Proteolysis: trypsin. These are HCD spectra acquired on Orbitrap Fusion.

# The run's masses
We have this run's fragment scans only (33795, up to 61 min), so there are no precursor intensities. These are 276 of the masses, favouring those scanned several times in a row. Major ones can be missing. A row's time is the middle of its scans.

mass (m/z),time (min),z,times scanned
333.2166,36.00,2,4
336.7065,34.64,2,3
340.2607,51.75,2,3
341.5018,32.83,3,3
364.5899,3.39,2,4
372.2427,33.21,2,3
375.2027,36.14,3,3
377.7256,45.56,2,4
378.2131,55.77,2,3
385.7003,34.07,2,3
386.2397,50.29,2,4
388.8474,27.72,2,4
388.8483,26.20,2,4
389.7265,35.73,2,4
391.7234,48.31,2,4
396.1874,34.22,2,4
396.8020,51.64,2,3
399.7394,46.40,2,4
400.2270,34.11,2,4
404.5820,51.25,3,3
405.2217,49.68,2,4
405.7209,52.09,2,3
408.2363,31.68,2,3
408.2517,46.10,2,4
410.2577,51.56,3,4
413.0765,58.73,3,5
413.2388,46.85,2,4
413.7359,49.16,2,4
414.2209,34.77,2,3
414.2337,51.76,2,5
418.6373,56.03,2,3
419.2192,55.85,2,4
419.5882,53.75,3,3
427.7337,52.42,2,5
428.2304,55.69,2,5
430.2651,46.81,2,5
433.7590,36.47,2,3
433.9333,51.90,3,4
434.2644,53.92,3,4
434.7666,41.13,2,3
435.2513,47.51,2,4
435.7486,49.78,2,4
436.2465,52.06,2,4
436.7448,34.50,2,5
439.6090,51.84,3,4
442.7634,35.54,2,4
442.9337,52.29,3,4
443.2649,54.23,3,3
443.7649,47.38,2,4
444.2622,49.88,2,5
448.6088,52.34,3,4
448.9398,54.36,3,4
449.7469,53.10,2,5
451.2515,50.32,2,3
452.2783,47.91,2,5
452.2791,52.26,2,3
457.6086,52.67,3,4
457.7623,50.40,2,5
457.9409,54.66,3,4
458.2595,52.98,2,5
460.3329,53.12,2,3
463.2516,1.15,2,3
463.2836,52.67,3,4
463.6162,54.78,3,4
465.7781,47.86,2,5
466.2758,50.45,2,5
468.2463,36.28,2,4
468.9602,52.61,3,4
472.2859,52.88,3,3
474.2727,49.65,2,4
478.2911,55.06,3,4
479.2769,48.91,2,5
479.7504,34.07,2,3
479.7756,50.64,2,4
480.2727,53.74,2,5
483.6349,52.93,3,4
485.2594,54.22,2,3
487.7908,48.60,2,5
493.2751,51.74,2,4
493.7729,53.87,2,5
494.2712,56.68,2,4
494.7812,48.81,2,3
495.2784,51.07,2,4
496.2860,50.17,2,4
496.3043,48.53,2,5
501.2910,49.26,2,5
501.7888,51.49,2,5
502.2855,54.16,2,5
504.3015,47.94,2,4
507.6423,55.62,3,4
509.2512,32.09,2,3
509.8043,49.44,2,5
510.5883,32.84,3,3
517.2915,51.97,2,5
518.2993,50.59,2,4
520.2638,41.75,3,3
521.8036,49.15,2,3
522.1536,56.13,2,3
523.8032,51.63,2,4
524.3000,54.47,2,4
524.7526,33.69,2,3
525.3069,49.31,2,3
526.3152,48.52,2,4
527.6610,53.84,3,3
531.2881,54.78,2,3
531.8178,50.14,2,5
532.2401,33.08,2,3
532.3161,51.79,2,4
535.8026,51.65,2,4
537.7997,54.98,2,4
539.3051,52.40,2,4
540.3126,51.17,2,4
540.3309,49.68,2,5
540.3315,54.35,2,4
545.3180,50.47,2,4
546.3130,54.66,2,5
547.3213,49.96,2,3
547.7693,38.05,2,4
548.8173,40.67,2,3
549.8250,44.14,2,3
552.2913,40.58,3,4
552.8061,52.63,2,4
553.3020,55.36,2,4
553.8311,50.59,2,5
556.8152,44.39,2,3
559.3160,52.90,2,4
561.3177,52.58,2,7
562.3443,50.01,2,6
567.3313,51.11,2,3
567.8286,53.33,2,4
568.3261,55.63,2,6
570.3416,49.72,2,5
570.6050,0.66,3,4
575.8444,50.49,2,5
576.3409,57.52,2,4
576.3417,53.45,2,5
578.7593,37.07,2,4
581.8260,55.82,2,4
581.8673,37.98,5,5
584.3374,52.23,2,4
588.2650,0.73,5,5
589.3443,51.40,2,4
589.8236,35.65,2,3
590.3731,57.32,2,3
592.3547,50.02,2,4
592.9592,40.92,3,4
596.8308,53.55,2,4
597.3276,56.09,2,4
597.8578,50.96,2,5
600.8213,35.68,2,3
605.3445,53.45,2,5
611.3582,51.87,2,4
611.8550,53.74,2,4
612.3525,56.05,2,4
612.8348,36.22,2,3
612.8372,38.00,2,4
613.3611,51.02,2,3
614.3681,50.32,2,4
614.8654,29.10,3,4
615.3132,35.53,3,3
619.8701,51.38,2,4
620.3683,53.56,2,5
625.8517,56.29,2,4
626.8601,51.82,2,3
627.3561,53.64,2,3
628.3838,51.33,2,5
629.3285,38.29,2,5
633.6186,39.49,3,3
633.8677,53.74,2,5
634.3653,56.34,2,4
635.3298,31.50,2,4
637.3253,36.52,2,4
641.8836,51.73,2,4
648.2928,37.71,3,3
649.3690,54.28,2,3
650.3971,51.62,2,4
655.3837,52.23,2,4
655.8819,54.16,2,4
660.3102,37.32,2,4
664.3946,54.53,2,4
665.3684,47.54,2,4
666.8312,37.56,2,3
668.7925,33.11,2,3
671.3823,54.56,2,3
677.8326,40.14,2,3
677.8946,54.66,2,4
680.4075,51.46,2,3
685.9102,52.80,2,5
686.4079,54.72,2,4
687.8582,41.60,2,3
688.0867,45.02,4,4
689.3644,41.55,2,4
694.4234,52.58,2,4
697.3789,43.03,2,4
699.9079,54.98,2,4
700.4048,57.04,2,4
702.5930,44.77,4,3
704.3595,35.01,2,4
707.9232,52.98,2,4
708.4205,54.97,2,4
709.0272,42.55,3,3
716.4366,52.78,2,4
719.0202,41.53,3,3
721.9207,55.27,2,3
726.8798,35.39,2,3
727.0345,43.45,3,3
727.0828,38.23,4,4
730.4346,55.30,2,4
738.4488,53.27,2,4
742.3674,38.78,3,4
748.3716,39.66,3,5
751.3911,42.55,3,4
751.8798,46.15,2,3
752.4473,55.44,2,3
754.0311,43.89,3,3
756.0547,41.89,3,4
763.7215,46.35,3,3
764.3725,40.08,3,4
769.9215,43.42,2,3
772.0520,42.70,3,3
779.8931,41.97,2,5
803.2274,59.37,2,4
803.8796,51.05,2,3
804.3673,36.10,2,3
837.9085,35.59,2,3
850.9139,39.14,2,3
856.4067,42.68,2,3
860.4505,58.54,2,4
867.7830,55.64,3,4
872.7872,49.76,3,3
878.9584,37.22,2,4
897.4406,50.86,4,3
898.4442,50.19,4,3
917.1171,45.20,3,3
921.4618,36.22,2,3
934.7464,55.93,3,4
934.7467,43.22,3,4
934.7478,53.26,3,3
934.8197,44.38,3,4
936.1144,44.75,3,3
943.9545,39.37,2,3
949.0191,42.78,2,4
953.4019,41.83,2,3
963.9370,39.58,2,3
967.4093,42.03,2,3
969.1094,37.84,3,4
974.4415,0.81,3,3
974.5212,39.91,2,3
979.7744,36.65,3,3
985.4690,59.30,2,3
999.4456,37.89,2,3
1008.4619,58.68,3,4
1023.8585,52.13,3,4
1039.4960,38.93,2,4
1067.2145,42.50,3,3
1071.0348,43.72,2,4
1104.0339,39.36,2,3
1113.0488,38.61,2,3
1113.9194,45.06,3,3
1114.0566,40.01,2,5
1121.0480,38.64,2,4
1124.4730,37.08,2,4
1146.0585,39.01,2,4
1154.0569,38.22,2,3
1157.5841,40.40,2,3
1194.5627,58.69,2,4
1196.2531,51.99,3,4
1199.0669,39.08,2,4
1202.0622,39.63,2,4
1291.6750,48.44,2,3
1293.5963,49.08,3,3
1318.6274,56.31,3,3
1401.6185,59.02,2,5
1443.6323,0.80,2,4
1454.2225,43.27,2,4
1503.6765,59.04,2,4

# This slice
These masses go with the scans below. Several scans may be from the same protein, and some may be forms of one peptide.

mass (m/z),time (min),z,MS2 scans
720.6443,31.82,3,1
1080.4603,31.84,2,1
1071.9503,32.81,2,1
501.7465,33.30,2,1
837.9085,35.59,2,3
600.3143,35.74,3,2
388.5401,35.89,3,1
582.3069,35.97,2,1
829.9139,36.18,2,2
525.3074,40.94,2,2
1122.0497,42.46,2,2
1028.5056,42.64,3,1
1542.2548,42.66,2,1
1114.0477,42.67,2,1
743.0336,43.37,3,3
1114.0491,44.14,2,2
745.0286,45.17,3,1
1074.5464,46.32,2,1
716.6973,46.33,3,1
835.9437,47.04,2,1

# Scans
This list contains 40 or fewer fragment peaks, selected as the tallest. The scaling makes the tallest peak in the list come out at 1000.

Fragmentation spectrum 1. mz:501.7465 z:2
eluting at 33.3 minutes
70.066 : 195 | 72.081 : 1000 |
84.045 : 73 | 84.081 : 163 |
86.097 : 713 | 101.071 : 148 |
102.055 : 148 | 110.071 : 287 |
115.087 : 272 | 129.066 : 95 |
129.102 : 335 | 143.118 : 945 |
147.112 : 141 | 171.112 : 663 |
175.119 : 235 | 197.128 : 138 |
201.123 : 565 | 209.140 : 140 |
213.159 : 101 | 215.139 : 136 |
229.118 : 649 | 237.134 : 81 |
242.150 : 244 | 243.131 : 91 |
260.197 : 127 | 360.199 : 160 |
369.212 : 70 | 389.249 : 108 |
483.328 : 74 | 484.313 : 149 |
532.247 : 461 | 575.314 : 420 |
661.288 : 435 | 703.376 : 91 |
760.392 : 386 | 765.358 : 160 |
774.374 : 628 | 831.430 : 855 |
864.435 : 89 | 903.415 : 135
Sequence: VELEGDNAR
Match probability: 99%
Marked peaks: {"72.081": "Imm-V", "84.045": "Imm-E-H2O", "86.097": "Imm-L/I", "102.055": "Imm-E", "175.119": "y1", "201.123": "a2", "215.139": "EL-CO internal", "229.118": "b2", "243.131": "EL internal", "360.199": "y3", "532.247": "y5", "661.288": "y6", "774.374": "y7", "903.415": "y8"}

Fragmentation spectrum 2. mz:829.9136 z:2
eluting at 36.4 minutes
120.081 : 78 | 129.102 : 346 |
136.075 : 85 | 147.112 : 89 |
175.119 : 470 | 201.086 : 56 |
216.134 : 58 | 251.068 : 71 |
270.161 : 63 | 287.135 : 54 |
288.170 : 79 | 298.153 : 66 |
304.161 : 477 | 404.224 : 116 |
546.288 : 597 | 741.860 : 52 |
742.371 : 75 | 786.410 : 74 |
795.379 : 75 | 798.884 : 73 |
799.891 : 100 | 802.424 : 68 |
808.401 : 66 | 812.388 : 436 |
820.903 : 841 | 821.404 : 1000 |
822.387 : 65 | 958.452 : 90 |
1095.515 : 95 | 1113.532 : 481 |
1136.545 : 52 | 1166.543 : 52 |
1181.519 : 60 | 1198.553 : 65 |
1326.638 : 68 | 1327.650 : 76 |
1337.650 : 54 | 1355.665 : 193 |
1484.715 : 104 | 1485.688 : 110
Sequence: W[Oxidation]LQTREPADLEER
Match probability: 40%
Marked peaks: {"175.119": "y1", "287.135": "y2-NH3", "288.170": "a2", "298.153": "b2-H2O", "304.161": "y2", "546.288": "y4", "812.388": "y7-NH3", "820.903": "parent-H2O^2+", "821.404": "parent-NH3^2+", "958.452": "y8", "1095.515": "b9-H2O", "1113.532": "b9", "1198.553": "y10-NH3", "1326.638": "y11-NH3", "1327.650": "y11-NH3 isotope", "1337.650": "b11-H2O", "1355.665": "b11", "1484.715": "b12"}

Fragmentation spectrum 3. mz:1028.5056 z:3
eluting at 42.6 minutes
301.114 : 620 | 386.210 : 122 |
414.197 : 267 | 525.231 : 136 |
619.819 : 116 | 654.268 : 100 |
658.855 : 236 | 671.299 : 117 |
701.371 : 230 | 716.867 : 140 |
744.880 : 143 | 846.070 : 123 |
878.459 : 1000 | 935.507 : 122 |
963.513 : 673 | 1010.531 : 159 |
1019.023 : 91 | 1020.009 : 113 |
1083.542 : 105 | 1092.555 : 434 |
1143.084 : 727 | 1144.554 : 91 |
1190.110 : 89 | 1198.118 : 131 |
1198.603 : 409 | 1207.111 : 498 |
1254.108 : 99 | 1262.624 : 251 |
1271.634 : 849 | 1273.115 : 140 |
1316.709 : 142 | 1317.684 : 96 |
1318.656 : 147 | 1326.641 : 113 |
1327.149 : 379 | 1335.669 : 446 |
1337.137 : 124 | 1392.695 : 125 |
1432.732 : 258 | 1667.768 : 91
Sequence: DANLQEQTEEGLPAVGDEQLARW[Oxidation]LQTR
Match probability: 35%
Marked peaks: {"301.114": "b3", "386.210": "y3-H2O", "414.197": "b4", "525.231": "b5-NH3", "654.268": "b6-NH3", "658.855": "y10^2+", "671.299": "b6", "701.371": "y5-H2O", "744.880": "y12^2+", "878.459": "y15^2+", "963.513": "y17^2+", "1019.023": "y18-H2O^2+", "1083.542": "y19-H2O^2+", "1092.555": "y19^2+", "1143.084": "y20^2+", "1198.603": "y21-NH3^2+", "1207.111": "y21^2+", "1262.624": "y22-H2O^2+", "1271.634": "y22^2+", "1316.709": "y10", "1326.641": "y23-H2O^2+", "1327.149": "y23-NH3^2+", "1335.669": "y23^2+"}

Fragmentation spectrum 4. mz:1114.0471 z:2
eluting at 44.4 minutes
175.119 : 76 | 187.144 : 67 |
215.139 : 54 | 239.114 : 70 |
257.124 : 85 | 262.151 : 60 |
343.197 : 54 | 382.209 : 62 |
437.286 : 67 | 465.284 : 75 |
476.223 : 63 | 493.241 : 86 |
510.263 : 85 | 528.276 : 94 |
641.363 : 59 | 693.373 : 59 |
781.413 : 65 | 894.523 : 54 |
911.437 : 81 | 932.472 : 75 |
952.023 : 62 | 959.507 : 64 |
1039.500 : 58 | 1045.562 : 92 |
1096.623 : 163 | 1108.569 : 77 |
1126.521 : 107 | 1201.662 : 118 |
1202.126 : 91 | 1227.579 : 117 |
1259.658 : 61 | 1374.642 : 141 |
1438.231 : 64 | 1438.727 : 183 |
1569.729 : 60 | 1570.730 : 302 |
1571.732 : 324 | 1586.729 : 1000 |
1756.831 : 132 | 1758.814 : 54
Sequence: TLQQGLPDFTSQSM[Oxidation]LQNFR
Match probability: 99%
Marked peaks: {"175.119": "y1", "187.144": "a2", "215.139": "b2", "257.124": "QQ internal", "343.197": "b3", "510.263": "b5-H2O", "528.276": "b5", "641.363": "b6", "911.437": "y7", "1039.500": "y8", "1126.521": "y9", "1227.579": "y10", "1374.642": "y11", "1586.729": "y13", "1756.831": "y15"}

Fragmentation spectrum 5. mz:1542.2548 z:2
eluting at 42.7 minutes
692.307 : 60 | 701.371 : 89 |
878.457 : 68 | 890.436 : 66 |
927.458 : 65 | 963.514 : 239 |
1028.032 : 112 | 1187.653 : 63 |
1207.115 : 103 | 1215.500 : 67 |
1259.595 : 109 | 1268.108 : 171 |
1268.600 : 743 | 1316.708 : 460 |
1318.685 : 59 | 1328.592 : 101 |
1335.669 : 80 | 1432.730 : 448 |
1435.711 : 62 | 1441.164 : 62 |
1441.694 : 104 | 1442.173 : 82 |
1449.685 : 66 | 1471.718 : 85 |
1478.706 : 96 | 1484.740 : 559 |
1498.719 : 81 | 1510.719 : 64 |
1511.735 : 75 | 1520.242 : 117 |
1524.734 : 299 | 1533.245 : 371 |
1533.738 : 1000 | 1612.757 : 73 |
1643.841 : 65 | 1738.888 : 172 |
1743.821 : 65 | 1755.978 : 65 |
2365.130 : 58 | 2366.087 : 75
Sequence: DANLQEQTEEGLPAVGDEQLARW[Oxidation]LQTR
Match probability: 35%
Marked peaks: {"701.371": "y5-H2O", "878.457": "y15^2+", "963.514": "y17^2+", "1028.032": "y18^2+", "1187.653": "y9", "1207.115": "y21^2+", "1215.500": "b11", "1316.708": "y10", "1328.592": "b12", "1335.669": "y23^2+", "1471.718": "y12-NH3", "1484.740": "y26^2+", "1533.245": "parent-H2O^2+", "1533.738": "parent-NH3^2+", "1738.888": "y15-NH3", "2365.130": "b22"}

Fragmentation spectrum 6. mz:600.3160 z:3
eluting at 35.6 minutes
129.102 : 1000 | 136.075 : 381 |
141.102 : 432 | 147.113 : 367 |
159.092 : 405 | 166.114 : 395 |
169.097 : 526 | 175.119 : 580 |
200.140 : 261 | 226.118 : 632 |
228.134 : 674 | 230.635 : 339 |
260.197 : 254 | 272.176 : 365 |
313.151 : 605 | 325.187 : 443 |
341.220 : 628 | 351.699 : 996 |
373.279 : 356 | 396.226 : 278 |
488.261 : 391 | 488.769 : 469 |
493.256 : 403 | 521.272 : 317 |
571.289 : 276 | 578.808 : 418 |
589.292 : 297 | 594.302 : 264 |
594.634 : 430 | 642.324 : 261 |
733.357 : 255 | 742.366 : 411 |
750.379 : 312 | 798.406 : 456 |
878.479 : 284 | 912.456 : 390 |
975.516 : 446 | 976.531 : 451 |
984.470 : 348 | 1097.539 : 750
Sequence: WLQTREPADLEERR
Match probability: 90%
Marked peaks: {"159.092": "Imm-W", "166.114": "y2^2+", "175.119": "y1", "230.635": "y3^2+", "272.176": "a2", "351.699": "y5^2+", "493.256": "y8^2+", "571.289": "y4-H2O", "594.302": "parent-H2O^3+", "594.634": "parent-NH3^3+", "750.379": "y12^2+", "798.406": "y13-NH3^2+", "1097.539": "b9"}

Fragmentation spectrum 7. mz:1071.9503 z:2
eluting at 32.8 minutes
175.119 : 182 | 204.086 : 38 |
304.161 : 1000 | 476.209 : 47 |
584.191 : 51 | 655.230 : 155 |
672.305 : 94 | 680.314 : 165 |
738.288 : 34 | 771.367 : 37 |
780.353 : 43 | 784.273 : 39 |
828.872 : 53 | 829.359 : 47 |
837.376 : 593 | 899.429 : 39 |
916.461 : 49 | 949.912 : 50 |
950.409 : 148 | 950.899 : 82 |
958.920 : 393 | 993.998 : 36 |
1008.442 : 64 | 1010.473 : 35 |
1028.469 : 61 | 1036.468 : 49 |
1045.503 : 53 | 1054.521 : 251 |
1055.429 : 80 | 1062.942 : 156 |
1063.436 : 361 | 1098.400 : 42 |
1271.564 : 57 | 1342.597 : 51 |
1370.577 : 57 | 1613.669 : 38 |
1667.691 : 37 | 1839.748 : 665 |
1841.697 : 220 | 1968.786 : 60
Sequence: [Gln->pyro-Glu]-QDQDNAEANEEQVGRGDER
Match probability: 99%
Marked peaks: {"175.119": "y1", "304.161": "y2", "476.209": "y4", "584.191": "b5", "655.230": "b6", "672.305": "y6-NH3", "680.314": "y12^2+", "771.367": "y7-NH3", "780.353": "y14^2+", "784.273": "b7", "828.872": "y15-NH3^2+", "837.376": "y15^2+", "899.429": "y8-NH3", "916.461": "y8", "949.912": "y17-H2O^2+", "950.409": "y17-NH3^2+", "958.920": "y17^2+", "1028.469": "y9-NH3", "1045.503": "y9", "1062.942": "parent-H2O^2+", "1063.436": "parent-NH3^2+", "1098.400": "b10", "1271.564": "y11-NH3", "1342.597": "y12-NH3", "1667.691": "b15", "1839.748": "b17", "1968.786": "b18"}

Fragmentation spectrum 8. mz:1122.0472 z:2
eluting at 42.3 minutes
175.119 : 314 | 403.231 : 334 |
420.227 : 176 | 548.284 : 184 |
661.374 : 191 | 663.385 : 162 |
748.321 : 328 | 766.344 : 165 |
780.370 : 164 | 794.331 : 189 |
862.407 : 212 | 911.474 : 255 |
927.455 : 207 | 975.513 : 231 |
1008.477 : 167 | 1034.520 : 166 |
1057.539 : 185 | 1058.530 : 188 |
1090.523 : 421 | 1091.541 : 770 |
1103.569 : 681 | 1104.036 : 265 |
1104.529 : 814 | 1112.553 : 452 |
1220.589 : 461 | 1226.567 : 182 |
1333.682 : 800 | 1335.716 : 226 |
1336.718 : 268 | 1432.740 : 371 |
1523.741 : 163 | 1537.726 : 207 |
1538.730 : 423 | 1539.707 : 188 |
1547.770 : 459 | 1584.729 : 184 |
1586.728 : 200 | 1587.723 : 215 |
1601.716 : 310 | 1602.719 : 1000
Sequence: TLQQGLPDFTSQSM[Dioxidation]LQNFR
Match probability: 25%
Also possible: RRGAISAEVYTEEDAASYVR (prob. 20%)
Marked peaks (first sequence): {"175.119": "y1", "1226.567": "y10-NH3", "1584.729": "y13-H2O", "1602.719": "y13"}

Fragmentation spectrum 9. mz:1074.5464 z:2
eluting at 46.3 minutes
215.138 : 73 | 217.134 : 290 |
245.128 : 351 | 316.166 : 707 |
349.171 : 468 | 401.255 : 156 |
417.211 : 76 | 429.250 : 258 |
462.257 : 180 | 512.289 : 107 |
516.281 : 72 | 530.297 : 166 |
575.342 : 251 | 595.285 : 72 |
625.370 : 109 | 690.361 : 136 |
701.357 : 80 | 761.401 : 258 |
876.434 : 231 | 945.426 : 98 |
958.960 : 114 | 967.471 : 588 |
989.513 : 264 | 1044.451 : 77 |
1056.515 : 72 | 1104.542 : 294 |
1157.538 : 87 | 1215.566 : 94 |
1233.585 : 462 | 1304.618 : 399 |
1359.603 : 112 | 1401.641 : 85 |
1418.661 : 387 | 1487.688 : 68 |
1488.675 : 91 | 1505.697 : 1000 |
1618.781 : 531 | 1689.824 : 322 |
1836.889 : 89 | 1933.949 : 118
Sequence: LTPFALSNAEDLDADLISDK
Match probability: 99%
Marked peaks: {"215.138": "b2", "217.134": "PF-CO internal", "245.128": "PF internal", "316.166": "PFA internal", "349.171": "y3", "417.211": "TPFA internal", "429.250": "PFAL internal", "462.257": "y4", "512.289": "b5-H2O", "516.281": "PFALS internal", "530.297": "b5", "575.342": "y5", "625.370": "b6-H2O", "690.361": "y6", "761.401": "y7", "876.434": "y8", "958.960": "y18-NH3^2+", "967.471": "y18^2+", "989.513": "y9", "1104.542": "y10", "1215.566": "y11-H2O", "1233.585": "y11", "1304.618": "y12", "1401.641": "y13-NH3", "1418.661": "y13", "1487.688": "y14-H2O", "1488.675": "y14-NH3", "1505.697": "y14", "1618.781": "y15", "1689.824": "y16", "1836.889": "y17", "1933.949": "y18"}

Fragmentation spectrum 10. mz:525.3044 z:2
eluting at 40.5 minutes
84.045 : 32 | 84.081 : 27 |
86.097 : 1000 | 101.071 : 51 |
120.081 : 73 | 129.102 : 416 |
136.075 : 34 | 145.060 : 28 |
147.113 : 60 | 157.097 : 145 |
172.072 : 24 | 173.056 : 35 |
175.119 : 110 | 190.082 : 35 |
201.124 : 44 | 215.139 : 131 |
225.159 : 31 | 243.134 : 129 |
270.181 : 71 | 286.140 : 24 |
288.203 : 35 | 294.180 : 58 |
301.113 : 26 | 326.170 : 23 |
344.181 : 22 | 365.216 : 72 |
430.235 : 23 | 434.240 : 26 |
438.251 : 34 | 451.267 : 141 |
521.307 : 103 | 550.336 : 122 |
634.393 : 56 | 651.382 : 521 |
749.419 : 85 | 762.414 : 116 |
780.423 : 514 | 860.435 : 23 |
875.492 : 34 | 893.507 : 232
Sequence: GVIETVYLR
Match probability: 99%
Marked peaks: {"84.045": "Imm-E-H2O", "86.097": "Imm-L/I", "129.102": "a2", "136.075": "Imm-Y", "157.097": "b2", "175.119": "y1", "201.124": "TV internal", "215.139": "IE-CO internal", "243.134": "IE internal", "270.181": "b3", "288.203": "y2", "326.170": "IET-H2O internal", "344.181": "IET internal", "434.240": "y3-NH3", "438.251": "y7-H2O^2+", "451.267": "y3", "550.336": "y4", "651.382": "y5", "762.414": "b7", "780.423": "y6", "875.492": "b8", "893.507": "y7"}

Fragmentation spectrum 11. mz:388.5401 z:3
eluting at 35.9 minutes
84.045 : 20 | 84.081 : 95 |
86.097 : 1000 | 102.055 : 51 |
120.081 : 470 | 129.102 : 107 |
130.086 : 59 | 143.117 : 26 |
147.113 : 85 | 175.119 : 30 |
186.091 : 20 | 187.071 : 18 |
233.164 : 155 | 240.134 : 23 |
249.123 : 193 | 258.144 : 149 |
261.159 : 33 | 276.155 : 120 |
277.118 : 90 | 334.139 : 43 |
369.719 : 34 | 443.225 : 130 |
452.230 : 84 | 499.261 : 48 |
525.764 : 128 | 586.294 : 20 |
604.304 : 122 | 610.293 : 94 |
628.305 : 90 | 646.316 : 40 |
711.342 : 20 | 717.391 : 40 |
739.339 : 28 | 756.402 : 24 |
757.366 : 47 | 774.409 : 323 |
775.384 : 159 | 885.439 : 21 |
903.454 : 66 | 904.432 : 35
Sequence: IFEGLGRDEK
Match probability: 99%
Marked peaks: {"84.045": "Imm-E-H2O", "84.081": "Imm-K-NH3", "86.097": "Imm-L/I", "102.055": "Imm-E", "120.081": "Imm-F", "129.102": "y1-H2O", "130.086": "y1-NH3", "147.113": "y1", "187.071": "EG internal", "233.164": "a2", "249.123": "FE-CO internal", "258.144": "y2-H2O", "261.159": "b2", "276.155": "y2", "277.118": "FE internal", "334.139": "FEG internal", "443.225": "y8-H2O^2+", "452.230": "y8^2+", "525.764": "y9^2+", "586.294": "y5-H2O", "604.304": "y5", "717.391": "y6", "756.402": "b7-NH3", "774.409": "y7", "885.439": "y8-H2O", "903.454": "y8"}

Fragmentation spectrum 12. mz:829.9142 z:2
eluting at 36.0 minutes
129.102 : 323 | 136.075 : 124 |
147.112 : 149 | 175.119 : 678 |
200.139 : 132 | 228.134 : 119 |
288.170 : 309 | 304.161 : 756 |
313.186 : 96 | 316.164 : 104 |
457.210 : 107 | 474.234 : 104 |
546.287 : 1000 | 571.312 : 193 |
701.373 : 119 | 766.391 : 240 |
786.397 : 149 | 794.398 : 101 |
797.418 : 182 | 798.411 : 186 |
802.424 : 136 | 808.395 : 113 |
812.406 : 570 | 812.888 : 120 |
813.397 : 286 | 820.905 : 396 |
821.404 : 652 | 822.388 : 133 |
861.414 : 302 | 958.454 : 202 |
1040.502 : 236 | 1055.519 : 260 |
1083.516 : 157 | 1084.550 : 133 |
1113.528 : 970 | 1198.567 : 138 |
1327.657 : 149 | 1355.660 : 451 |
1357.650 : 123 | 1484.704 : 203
Sequence: W[Oxidation]LQTREPADLEER
Match probability: 40%
Marked peaks: {"175.119": "y1", "288.170": "a2", "304.161": "y2", "316.164": "b2", "546.287": "y4", "701.373": "b5", "812.406": "b6-H2O", "813.397": "b6-NH3", "820.905": "parent-H2O^2+", "821.404": "parent-NH3^2+", "958.454": "y8", "1113.528": "b9", "1198.567": "y10-NH3", "1327.657": "a11", "1355.660": "b11", "1484.704": "b12"}

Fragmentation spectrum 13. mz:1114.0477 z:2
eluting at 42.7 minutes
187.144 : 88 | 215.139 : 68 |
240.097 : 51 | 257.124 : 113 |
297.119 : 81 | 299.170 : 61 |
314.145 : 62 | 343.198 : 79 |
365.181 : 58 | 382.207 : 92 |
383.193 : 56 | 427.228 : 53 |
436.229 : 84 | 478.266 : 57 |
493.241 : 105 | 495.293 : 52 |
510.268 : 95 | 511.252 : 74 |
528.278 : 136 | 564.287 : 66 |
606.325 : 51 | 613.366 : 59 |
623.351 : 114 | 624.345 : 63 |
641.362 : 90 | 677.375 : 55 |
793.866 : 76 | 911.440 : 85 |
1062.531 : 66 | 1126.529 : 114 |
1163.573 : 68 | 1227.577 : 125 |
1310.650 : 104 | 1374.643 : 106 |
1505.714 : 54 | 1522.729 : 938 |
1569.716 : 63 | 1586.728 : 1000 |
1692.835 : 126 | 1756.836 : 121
The same precursor as scan 4, but 2 min earlier. The peaks in common include scan 4's b5, b6, y7, y9, y10, y11, y13 and y15.
Sequence: TLQQGLPDFTSQSM[Oxidation]LQNFR
Match probability: 99%
Marked peaks: {"187.144": "a2", "215.139": "b2", "257.124": "QQ internal", "299.170": "QGL internal", "314.145": "QQG internal", "343.198": "b3", "383.193": "GLPD internal", "427.228": "LQQG internal", "436.229": "y3", "510.268": "b5-H2O", "511.252": "b5-NH3", "528.278": "b5", "564.287": "y4", "613.366": "a6", "623.351": "b6-H2O", "641.362": "b6", "677.375": "y5", "793.866": "y13^2+", "911.440": "y7", "1062.531": "y9-CH4SO", "1126.529": "y9", "1163.573": "y10-CH4SO", "1227.577": "y10", "1310.650": "y11-CH4SO", "1374.643": "y11", "1522.729": "y13-CH4SO", "1586.728": "y13", "1692.835": "y15-CH4SO", "1756.836": "y15"}

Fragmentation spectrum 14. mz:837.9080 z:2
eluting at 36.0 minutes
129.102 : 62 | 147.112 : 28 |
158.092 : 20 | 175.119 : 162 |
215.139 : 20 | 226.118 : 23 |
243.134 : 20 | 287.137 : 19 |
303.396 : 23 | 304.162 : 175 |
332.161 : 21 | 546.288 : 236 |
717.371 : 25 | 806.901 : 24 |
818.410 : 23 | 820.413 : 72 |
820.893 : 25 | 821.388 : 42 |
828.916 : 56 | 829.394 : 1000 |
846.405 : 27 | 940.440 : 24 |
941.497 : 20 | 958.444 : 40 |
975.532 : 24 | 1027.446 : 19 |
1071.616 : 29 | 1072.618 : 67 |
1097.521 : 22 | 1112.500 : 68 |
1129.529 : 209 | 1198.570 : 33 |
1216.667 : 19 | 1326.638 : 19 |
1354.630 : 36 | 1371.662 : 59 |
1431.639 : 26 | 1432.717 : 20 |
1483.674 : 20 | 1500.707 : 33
Sequence: W[Dioxidation]LQTREPADLEER
Match probability: 90%
Marked peaks: {"158.092": "y1-NH3", "175.119": "y1", "215.139": "LE-CO internal", "243.134": "LE internal", "287.137": "y2-NH3", "304.162": "y2", "332.161": "b2", "546.288": "y4", "717.371": "b5", "828.916": "parent-H2O^2+", "829.394": "y7", "846.405": "b6", "940.440": "y8-H2O", "958.444": "y8", "1097.521": "y9-NH3", "1112.500": "b9-NH3", "1129.529": "b9", "1198.570": "y10-NH3", "1326.638": "y11-NH3", "1354.630": "b11-NH3", "1371.662": "b11", "1483.674": "b12-NH3", "1500.707": "b12"}

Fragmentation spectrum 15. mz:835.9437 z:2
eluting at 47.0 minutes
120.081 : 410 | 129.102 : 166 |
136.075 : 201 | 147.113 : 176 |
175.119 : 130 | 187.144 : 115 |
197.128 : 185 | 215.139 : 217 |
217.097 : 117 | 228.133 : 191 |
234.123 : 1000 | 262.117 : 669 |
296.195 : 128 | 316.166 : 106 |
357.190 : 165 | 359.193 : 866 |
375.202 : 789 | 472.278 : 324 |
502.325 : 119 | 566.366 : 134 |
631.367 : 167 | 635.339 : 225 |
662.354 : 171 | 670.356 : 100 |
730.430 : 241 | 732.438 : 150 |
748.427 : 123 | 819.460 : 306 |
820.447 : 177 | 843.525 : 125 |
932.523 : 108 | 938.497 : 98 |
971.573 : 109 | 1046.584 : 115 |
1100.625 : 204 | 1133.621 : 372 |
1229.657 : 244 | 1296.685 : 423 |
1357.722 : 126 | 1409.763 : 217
Sequence: NFLYSNIALYLPDK
Match probability: 99%
Marked peaks: {"120.081": "Imm-F", "129.102": "y1-H2O", "136.075": "Imm-Y", "147.113": "y1", "228.133": "NI internal", "234.123": "a2", "262.117": "b2", "357.190": "b3-H2O", "359.193": "y3", "375.202": "b3", "472.278": "y4", "635.339": "y5", "748.427": "y6", "819.460": "y7", "1046.584": "y9", "1133.621": "y10", "1296.685": "y11", "1409.763": "b12"}
Likely also present: LTVQEEQIVELIEK [z=2] - b2 215.139, y4 502.325, y5 631.367, y6 730.430, y7 843.525, y8 971.573, y9 1100.625, y10 1229.657, y11 1357.722

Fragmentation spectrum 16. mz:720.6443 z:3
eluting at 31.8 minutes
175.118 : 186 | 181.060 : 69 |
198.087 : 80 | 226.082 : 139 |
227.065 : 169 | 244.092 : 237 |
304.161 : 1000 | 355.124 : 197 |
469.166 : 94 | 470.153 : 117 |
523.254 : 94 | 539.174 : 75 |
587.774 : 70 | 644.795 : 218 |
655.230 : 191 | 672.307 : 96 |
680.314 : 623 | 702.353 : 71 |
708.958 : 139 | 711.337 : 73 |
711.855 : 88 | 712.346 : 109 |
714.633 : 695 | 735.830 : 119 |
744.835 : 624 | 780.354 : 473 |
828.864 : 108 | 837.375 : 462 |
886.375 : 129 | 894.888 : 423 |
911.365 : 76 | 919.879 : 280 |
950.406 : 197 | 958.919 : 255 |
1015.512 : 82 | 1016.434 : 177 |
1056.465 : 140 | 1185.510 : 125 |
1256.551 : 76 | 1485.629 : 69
Relative to scan 7, the neutral mass is about 17.03 Da heavier. Shared peaks include that scan's y1, y2, y12^2+, y14^2+, y15^2+ and y17^2+.
Sequence: QDQDNAEANEEQVGRGDER
Match probability: 99%
Marked peaks: {"175.118": "y1", "226.082": "b2-H2O", "227.065": "b2-NH3", "244.092": "b2", "304.161": "y2", "355.124": "b3-NH3", "469.166": "b4-H2O", "470.153": "b4-NH3", "523.254": "y9^2+", "587.774": "y10^2+", "644.795": "y11^2+", "655.230": "b6-NH3", "672.307": "y6-NH3", "680.314": "y12^2+", "714.633": "parent-H2O^3+", "735.830": "y13-H2O^2+", "744.835": "y13^2+", "780.354": "y14^2+", "828.864": "y15-NH3^2+", "837.375": "y15^2+", "886.375": "y16-NH3^2+", "894.888": "y16^2+", "919.879": "b17-H2O^2+", "950.406": "y17-NH3^2+", "958.919": "y17^2+", "1016.434": "y18^2+"}

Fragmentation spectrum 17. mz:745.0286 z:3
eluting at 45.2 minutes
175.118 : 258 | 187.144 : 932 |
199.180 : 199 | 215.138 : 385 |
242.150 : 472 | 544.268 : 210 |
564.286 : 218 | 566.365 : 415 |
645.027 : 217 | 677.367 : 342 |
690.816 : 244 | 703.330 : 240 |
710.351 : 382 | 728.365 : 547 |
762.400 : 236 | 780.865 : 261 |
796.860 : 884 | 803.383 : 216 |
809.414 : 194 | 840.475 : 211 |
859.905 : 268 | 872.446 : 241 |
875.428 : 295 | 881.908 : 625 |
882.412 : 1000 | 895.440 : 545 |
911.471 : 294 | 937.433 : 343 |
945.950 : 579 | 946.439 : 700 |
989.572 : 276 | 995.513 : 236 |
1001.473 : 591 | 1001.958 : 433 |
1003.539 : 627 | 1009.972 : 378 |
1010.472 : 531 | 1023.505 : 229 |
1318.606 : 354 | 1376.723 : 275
Compared with scan 13, this peptide measures about 5.98 Da heavier. Shared peaks include scan 13's b2, y4 and y5. Moved by the same mass, divided by the ion's charge: that scan's y13^2+ to 796.860.
Sequence: TLQQGLPDFTSQSMLQNFR and a sodium ion in place of a proton (+21.982 Da), position not fixed by the fragments
Match probability: 90%
Marked peaks: {"175.118": "y1", "187.144": "a2", "215.138": "b2", "242.150": "LQ internal", "564.286": "y4", "677.367": "y5", "796.860": "y13^2+", "875.428": "b8", "881.908": "y15^2+", "882.412": "y15^2+ isotope", "895.440": "y7", "937.433": "y16-NH3^2+", "945.950": "y16^2+", "1009.972": "y17^2+", "1010.472": "y17^2+ isotope", "1023.505": "y8"}

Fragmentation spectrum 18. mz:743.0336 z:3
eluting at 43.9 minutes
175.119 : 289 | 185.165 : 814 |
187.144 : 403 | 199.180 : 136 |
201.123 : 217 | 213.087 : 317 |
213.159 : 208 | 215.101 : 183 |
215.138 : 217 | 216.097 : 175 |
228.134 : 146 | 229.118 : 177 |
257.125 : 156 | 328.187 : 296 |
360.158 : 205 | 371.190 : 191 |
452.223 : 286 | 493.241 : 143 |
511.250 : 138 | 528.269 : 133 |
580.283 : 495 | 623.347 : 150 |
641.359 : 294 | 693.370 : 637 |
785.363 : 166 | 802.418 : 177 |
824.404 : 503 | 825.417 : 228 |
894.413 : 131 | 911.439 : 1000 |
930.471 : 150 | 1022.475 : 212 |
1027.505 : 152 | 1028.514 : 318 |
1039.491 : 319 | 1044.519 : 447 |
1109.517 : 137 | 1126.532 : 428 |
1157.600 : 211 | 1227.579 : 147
The same neutral mass as scan 4, in a different charge state. Recurring here: that scan's b2, b5, b6, y1, y7, y8, y9 and y10.
Sequence: TLQQGLPDFTSQSM[Oxidation]LQNFR
Match probability: 99%
Marked peaks: {"175.119": "y1", "187.144": "a2", "213.087": "PD internal", "215.138": "b2", "216.097": "SQ internal", "257.125": "QQ internal", "511.250": "b5-NH3", "528.269": "b5", "623.347": "b6-H2O", "641.359": "b6", "785.363": "y13-NH3^2+", "824.404": "y6", "894.413": "y7-NH3", "911.439": "y7", "1022.475": "y8-NH3", "1039.491": "y8", "1109.517": "y9-NH3", "1126.532": "y9", "1227.579": "y10"}

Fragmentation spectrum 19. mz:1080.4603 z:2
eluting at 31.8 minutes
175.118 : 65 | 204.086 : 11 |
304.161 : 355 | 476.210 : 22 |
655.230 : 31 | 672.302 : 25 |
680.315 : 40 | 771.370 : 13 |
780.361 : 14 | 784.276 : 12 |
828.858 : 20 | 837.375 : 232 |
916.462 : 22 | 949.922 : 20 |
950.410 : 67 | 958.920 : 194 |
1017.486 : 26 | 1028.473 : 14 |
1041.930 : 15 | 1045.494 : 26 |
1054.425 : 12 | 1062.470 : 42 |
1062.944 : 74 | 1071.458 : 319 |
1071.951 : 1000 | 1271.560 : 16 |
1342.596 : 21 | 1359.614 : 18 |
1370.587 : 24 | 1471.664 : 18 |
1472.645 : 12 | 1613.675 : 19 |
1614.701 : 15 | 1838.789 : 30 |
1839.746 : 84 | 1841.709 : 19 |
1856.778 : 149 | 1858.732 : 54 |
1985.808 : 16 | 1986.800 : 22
The same neutral mass as scan 16, at another charge and at about the same time. Shared peaks include that scan's y1, y2, y12^2+, y14^2+, y15^2+ and y17^2+.
Sequence: QDQDNAEANEEQVGRGDER
Match probability: 99%
Marked peaks: {"175.118": "y1", "304.161": "y2", "476.210": "y4", "655.230": "b6-NH3", "672.302": "y6-NH3", "680.315": "y12^2+", "771.370": "y7-NH3", "780.361": "y14^2+", "784.276": "b7-NH3", "828.858": "y15-NH3^2+", "837.375": "y15^2+", "916.462": "y8", "949.922": "y17-H2O^2+", "950.410": "y17-NH3^2+", "958.920": "y17^2+", "1028.473": "y9-NH3", "1045.494": "y9", "1071.458": "parent-H2O^2+", "1071.951": "parent-NH3^2+", "1271.560": "y11-NH3", "1342.596": "y12-NH3", "1359.614": "y12", "1839.746": "b17-NH3", "1856.778": "b17", "1985.808": "b18", "1986.800": "b18 isotope"}

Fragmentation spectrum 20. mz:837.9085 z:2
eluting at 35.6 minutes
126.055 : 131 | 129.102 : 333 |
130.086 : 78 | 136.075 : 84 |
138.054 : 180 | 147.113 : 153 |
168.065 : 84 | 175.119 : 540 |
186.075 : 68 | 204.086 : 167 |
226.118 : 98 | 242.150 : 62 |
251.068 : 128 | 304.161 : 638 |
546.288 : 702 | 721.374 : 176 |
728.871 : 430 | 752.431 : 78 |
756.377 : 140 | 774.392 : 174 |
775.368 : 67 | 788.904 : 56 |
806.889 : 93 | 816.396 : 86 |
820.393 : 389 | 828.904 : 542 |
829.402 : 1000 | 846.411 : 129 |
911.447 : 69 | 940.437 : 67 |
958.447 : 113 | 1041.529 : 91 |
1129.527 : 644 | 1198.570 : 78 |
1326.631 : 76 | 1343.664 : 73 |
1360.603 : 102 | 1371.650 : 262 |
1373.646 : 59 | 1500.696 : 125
The same precursor as scan 14 and at about the same time. The peaks in common include that scan's b9, b11, b12, y1, y2, y4, y7 and y8.
Sequence: W[Dioxidation]LQTREPADLEER
Match probability: 90%
Marked peaks: {"175.119": "y1", "242.150": "LQ internal", "304.161": "y2", "546.288": "y4", "728.871": "y12^2+", "828.904": "parent-H2O^2+", "829.402": "y7", "846.411": "b6", "940.437": "y8-H2O", "958.447": "y8", "1129.527": "b9", "1198.570": "y10-NH3", "1326.631": "y11-NH3", "1343.664": "y11", "1371.650": "b11", "1500.696": "b12"}

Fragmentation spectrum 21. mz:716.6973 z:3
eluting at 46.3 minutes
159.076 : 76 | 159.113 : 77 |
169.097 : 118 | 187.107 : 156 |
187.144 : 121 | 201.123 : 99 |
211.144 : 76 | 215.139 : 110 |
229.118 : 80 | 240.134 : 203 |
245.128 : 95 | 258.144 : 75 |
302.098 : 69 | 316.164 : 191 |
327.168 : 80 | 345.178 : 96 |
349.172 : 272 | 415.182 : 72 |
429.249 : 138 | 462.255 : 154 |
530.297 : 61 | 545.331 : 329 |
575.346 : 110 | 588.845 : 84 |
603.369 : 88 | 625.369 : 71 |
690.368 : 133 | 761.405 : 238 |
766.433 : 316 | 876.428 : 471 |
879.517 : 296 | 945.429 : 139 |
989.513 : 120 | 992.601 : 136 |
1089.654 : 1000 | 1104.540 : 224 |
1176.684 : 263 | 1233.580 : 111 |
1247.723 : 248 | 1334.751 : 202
Same neutral mass as scan 9, at another charge and at about the same time. The peaks in common include that scan's y3, y4, y6, y7, y8, y9, y10 and y11.
Sequence: LTPFALSNAEDLDADLISDK
Match probability: 99%
Marked peaks: {"187.144": "a2", "215.139": "b2", "302.098": "DAD internal", "316.164": "PFA internal", "349.172": "y3", "415.182": "DLDA internal", "429.249": "PFAL internal", "462.255": "y4", "530.297": "b5", "625.369": "b6-H2O", "690.368": "y6", "761.405": "y7", "876.428": "y8", "989.513": "y9", "1104.540": "y10", "1233.580": "y11"}

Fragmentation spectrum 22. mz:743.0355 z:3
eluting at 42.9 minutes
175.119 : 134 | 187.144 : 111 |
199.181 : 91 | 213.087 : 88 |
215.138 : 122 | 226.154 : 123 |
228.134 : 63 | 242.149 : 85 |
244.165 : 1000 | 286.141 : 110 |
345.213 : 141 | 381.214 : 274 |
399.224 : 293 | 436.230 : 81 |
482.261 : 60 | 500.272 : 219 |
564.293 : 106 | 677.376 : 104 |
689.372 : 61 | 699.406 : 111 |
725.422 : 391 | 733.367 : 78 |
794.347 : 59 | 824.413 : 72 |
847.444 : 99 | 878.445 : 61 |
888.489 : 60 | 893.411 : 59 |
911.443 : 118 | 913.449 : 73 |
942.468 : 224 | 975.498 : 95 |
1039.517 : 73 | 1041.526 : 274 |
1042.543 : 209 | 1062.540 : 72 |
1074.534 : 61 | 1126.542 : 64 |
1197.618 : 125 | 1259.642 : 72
Same neutral mass as scan 13, at another charge and at about the same time. Shared peaks include that scan's b2, y3, y4, y5, y7 and y9.
Sequence: TLQQGLPDFTSQSM[Oxidation]LQNFR
Match probability: 99%
Marked peaks: {"175.119": "y1", "187.144": "a2", "215.138": "b2", "436.230": "y3", "564.293": "y4", "677.376": "y5", "824.413": "y6", "847.444": "y7-CH4SO", "911.443": "y7", "975.498": "y8-CH4SO", "1039.517": "y8", "1062.540": "y9-CH4SO", "1126.542": "y9"}

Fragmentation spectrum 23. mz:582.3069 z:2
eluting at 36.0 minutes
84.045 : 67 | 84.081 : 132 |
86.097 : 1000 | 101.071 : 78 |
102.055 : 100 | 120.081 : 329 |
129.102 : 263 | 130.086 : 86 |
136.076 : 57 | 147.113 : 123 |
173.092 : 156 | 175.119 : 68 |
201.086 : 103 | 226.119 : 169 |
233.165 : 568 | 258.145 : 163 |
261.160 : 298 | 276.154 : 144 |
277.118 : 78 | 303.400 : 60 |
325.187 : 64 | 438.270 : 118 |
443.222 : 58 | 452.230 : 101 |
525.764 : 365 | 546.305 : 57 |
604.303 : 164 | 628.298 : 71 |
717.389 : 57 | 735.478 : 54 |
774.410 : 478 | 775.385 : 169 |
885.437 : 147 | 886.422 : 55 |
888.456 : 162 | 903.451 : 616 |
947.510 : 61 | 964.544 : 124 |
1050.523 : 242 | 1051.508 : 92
Same neutral mass as scan 11, at another charge and at about the same time. Shared peaks include scan 11's y1, y2, y5, y6, y7, y8, y8^2+ and y9^2+.
Sequence: IFEGLGRDEK
Match probability: 99%
Marked peaks: {"84.045": "Imm-E-H2O", "84.081": "Imm-K-NH3", "86.097": "Imm-L/I", "102.055": "Imm-E", "120.081": "Imm-F", "129.102": "y1-H2O", "130.086": "y1-NH3", "147.113": "y1", "233.165": "a2", "258.145": "y2-H2O", "261.160": "b2", "276.154": "y2", "277.118": "FE internal", "443.222": "y8-H2O^2+", "452.230": "y8^2+", "525.764": "y9^2+", "604.303": "y5", "717.389": "y6", "774.410": "y7", "885.437": "y8-H2O", "886.422": "y8-NH3", "888.456": "b8", "903.451": "y8", "1050.523": "y9"}

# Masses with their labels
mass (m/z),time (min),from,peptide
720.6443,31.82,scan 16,QDQDNAEANEEQVGRGDER
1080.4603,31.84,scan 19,QDQDNAEANEEQVGRGDER
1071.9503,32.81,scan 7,[Gln->pyro-Glu]-QDQDNAEANEEQVGRGDER
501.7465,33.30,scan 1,VELEGDNAR
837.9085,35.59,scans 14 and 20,W[Dioxidation]LQTREPADLEER
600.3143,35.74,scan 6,WLQTREPADLEERR
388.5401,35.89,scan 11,IFEGLGRDEK
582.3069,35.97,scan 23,IFEGLGRDEK
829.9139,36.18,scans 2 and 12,W[Oxidation]LQTREPADLEER (only a guess)
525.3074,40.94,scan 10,GVIETVYLR
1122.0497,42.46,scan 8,TLQQGLPDFTSQSM[Dioxidation]LQNFR (only a guess)
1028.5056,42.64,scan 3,DANLQEQTEEGLPAVGDEQLARW[Oxidation]LQTR (only a guess)
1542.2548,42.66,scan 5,DANLQEQTEEGLPAVGDEQLARW[Oxidation]LQTR (only a guess)
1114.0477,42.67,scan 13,TLQQGLPDFTSQSM[Oxidation]LQNFR
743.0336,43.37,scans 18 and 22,TLQQGLPDFTSQSM[Oxidation]LQNFR
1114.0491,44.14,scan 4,TLQQGLPDFTSQSM[Oxidation]LQNFR
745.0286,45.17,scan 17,TLQQGLPDFTSQSMLQNFR with a sodium ion in place of a proton (+21.982 Da) (unlocalised)
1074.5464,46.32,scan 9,LTPFALSNAEDLDADLISDK
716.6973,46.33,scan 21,LTPFALSNAEDLDADLISDK
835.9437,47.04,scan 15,NFLYSNIALYLPDK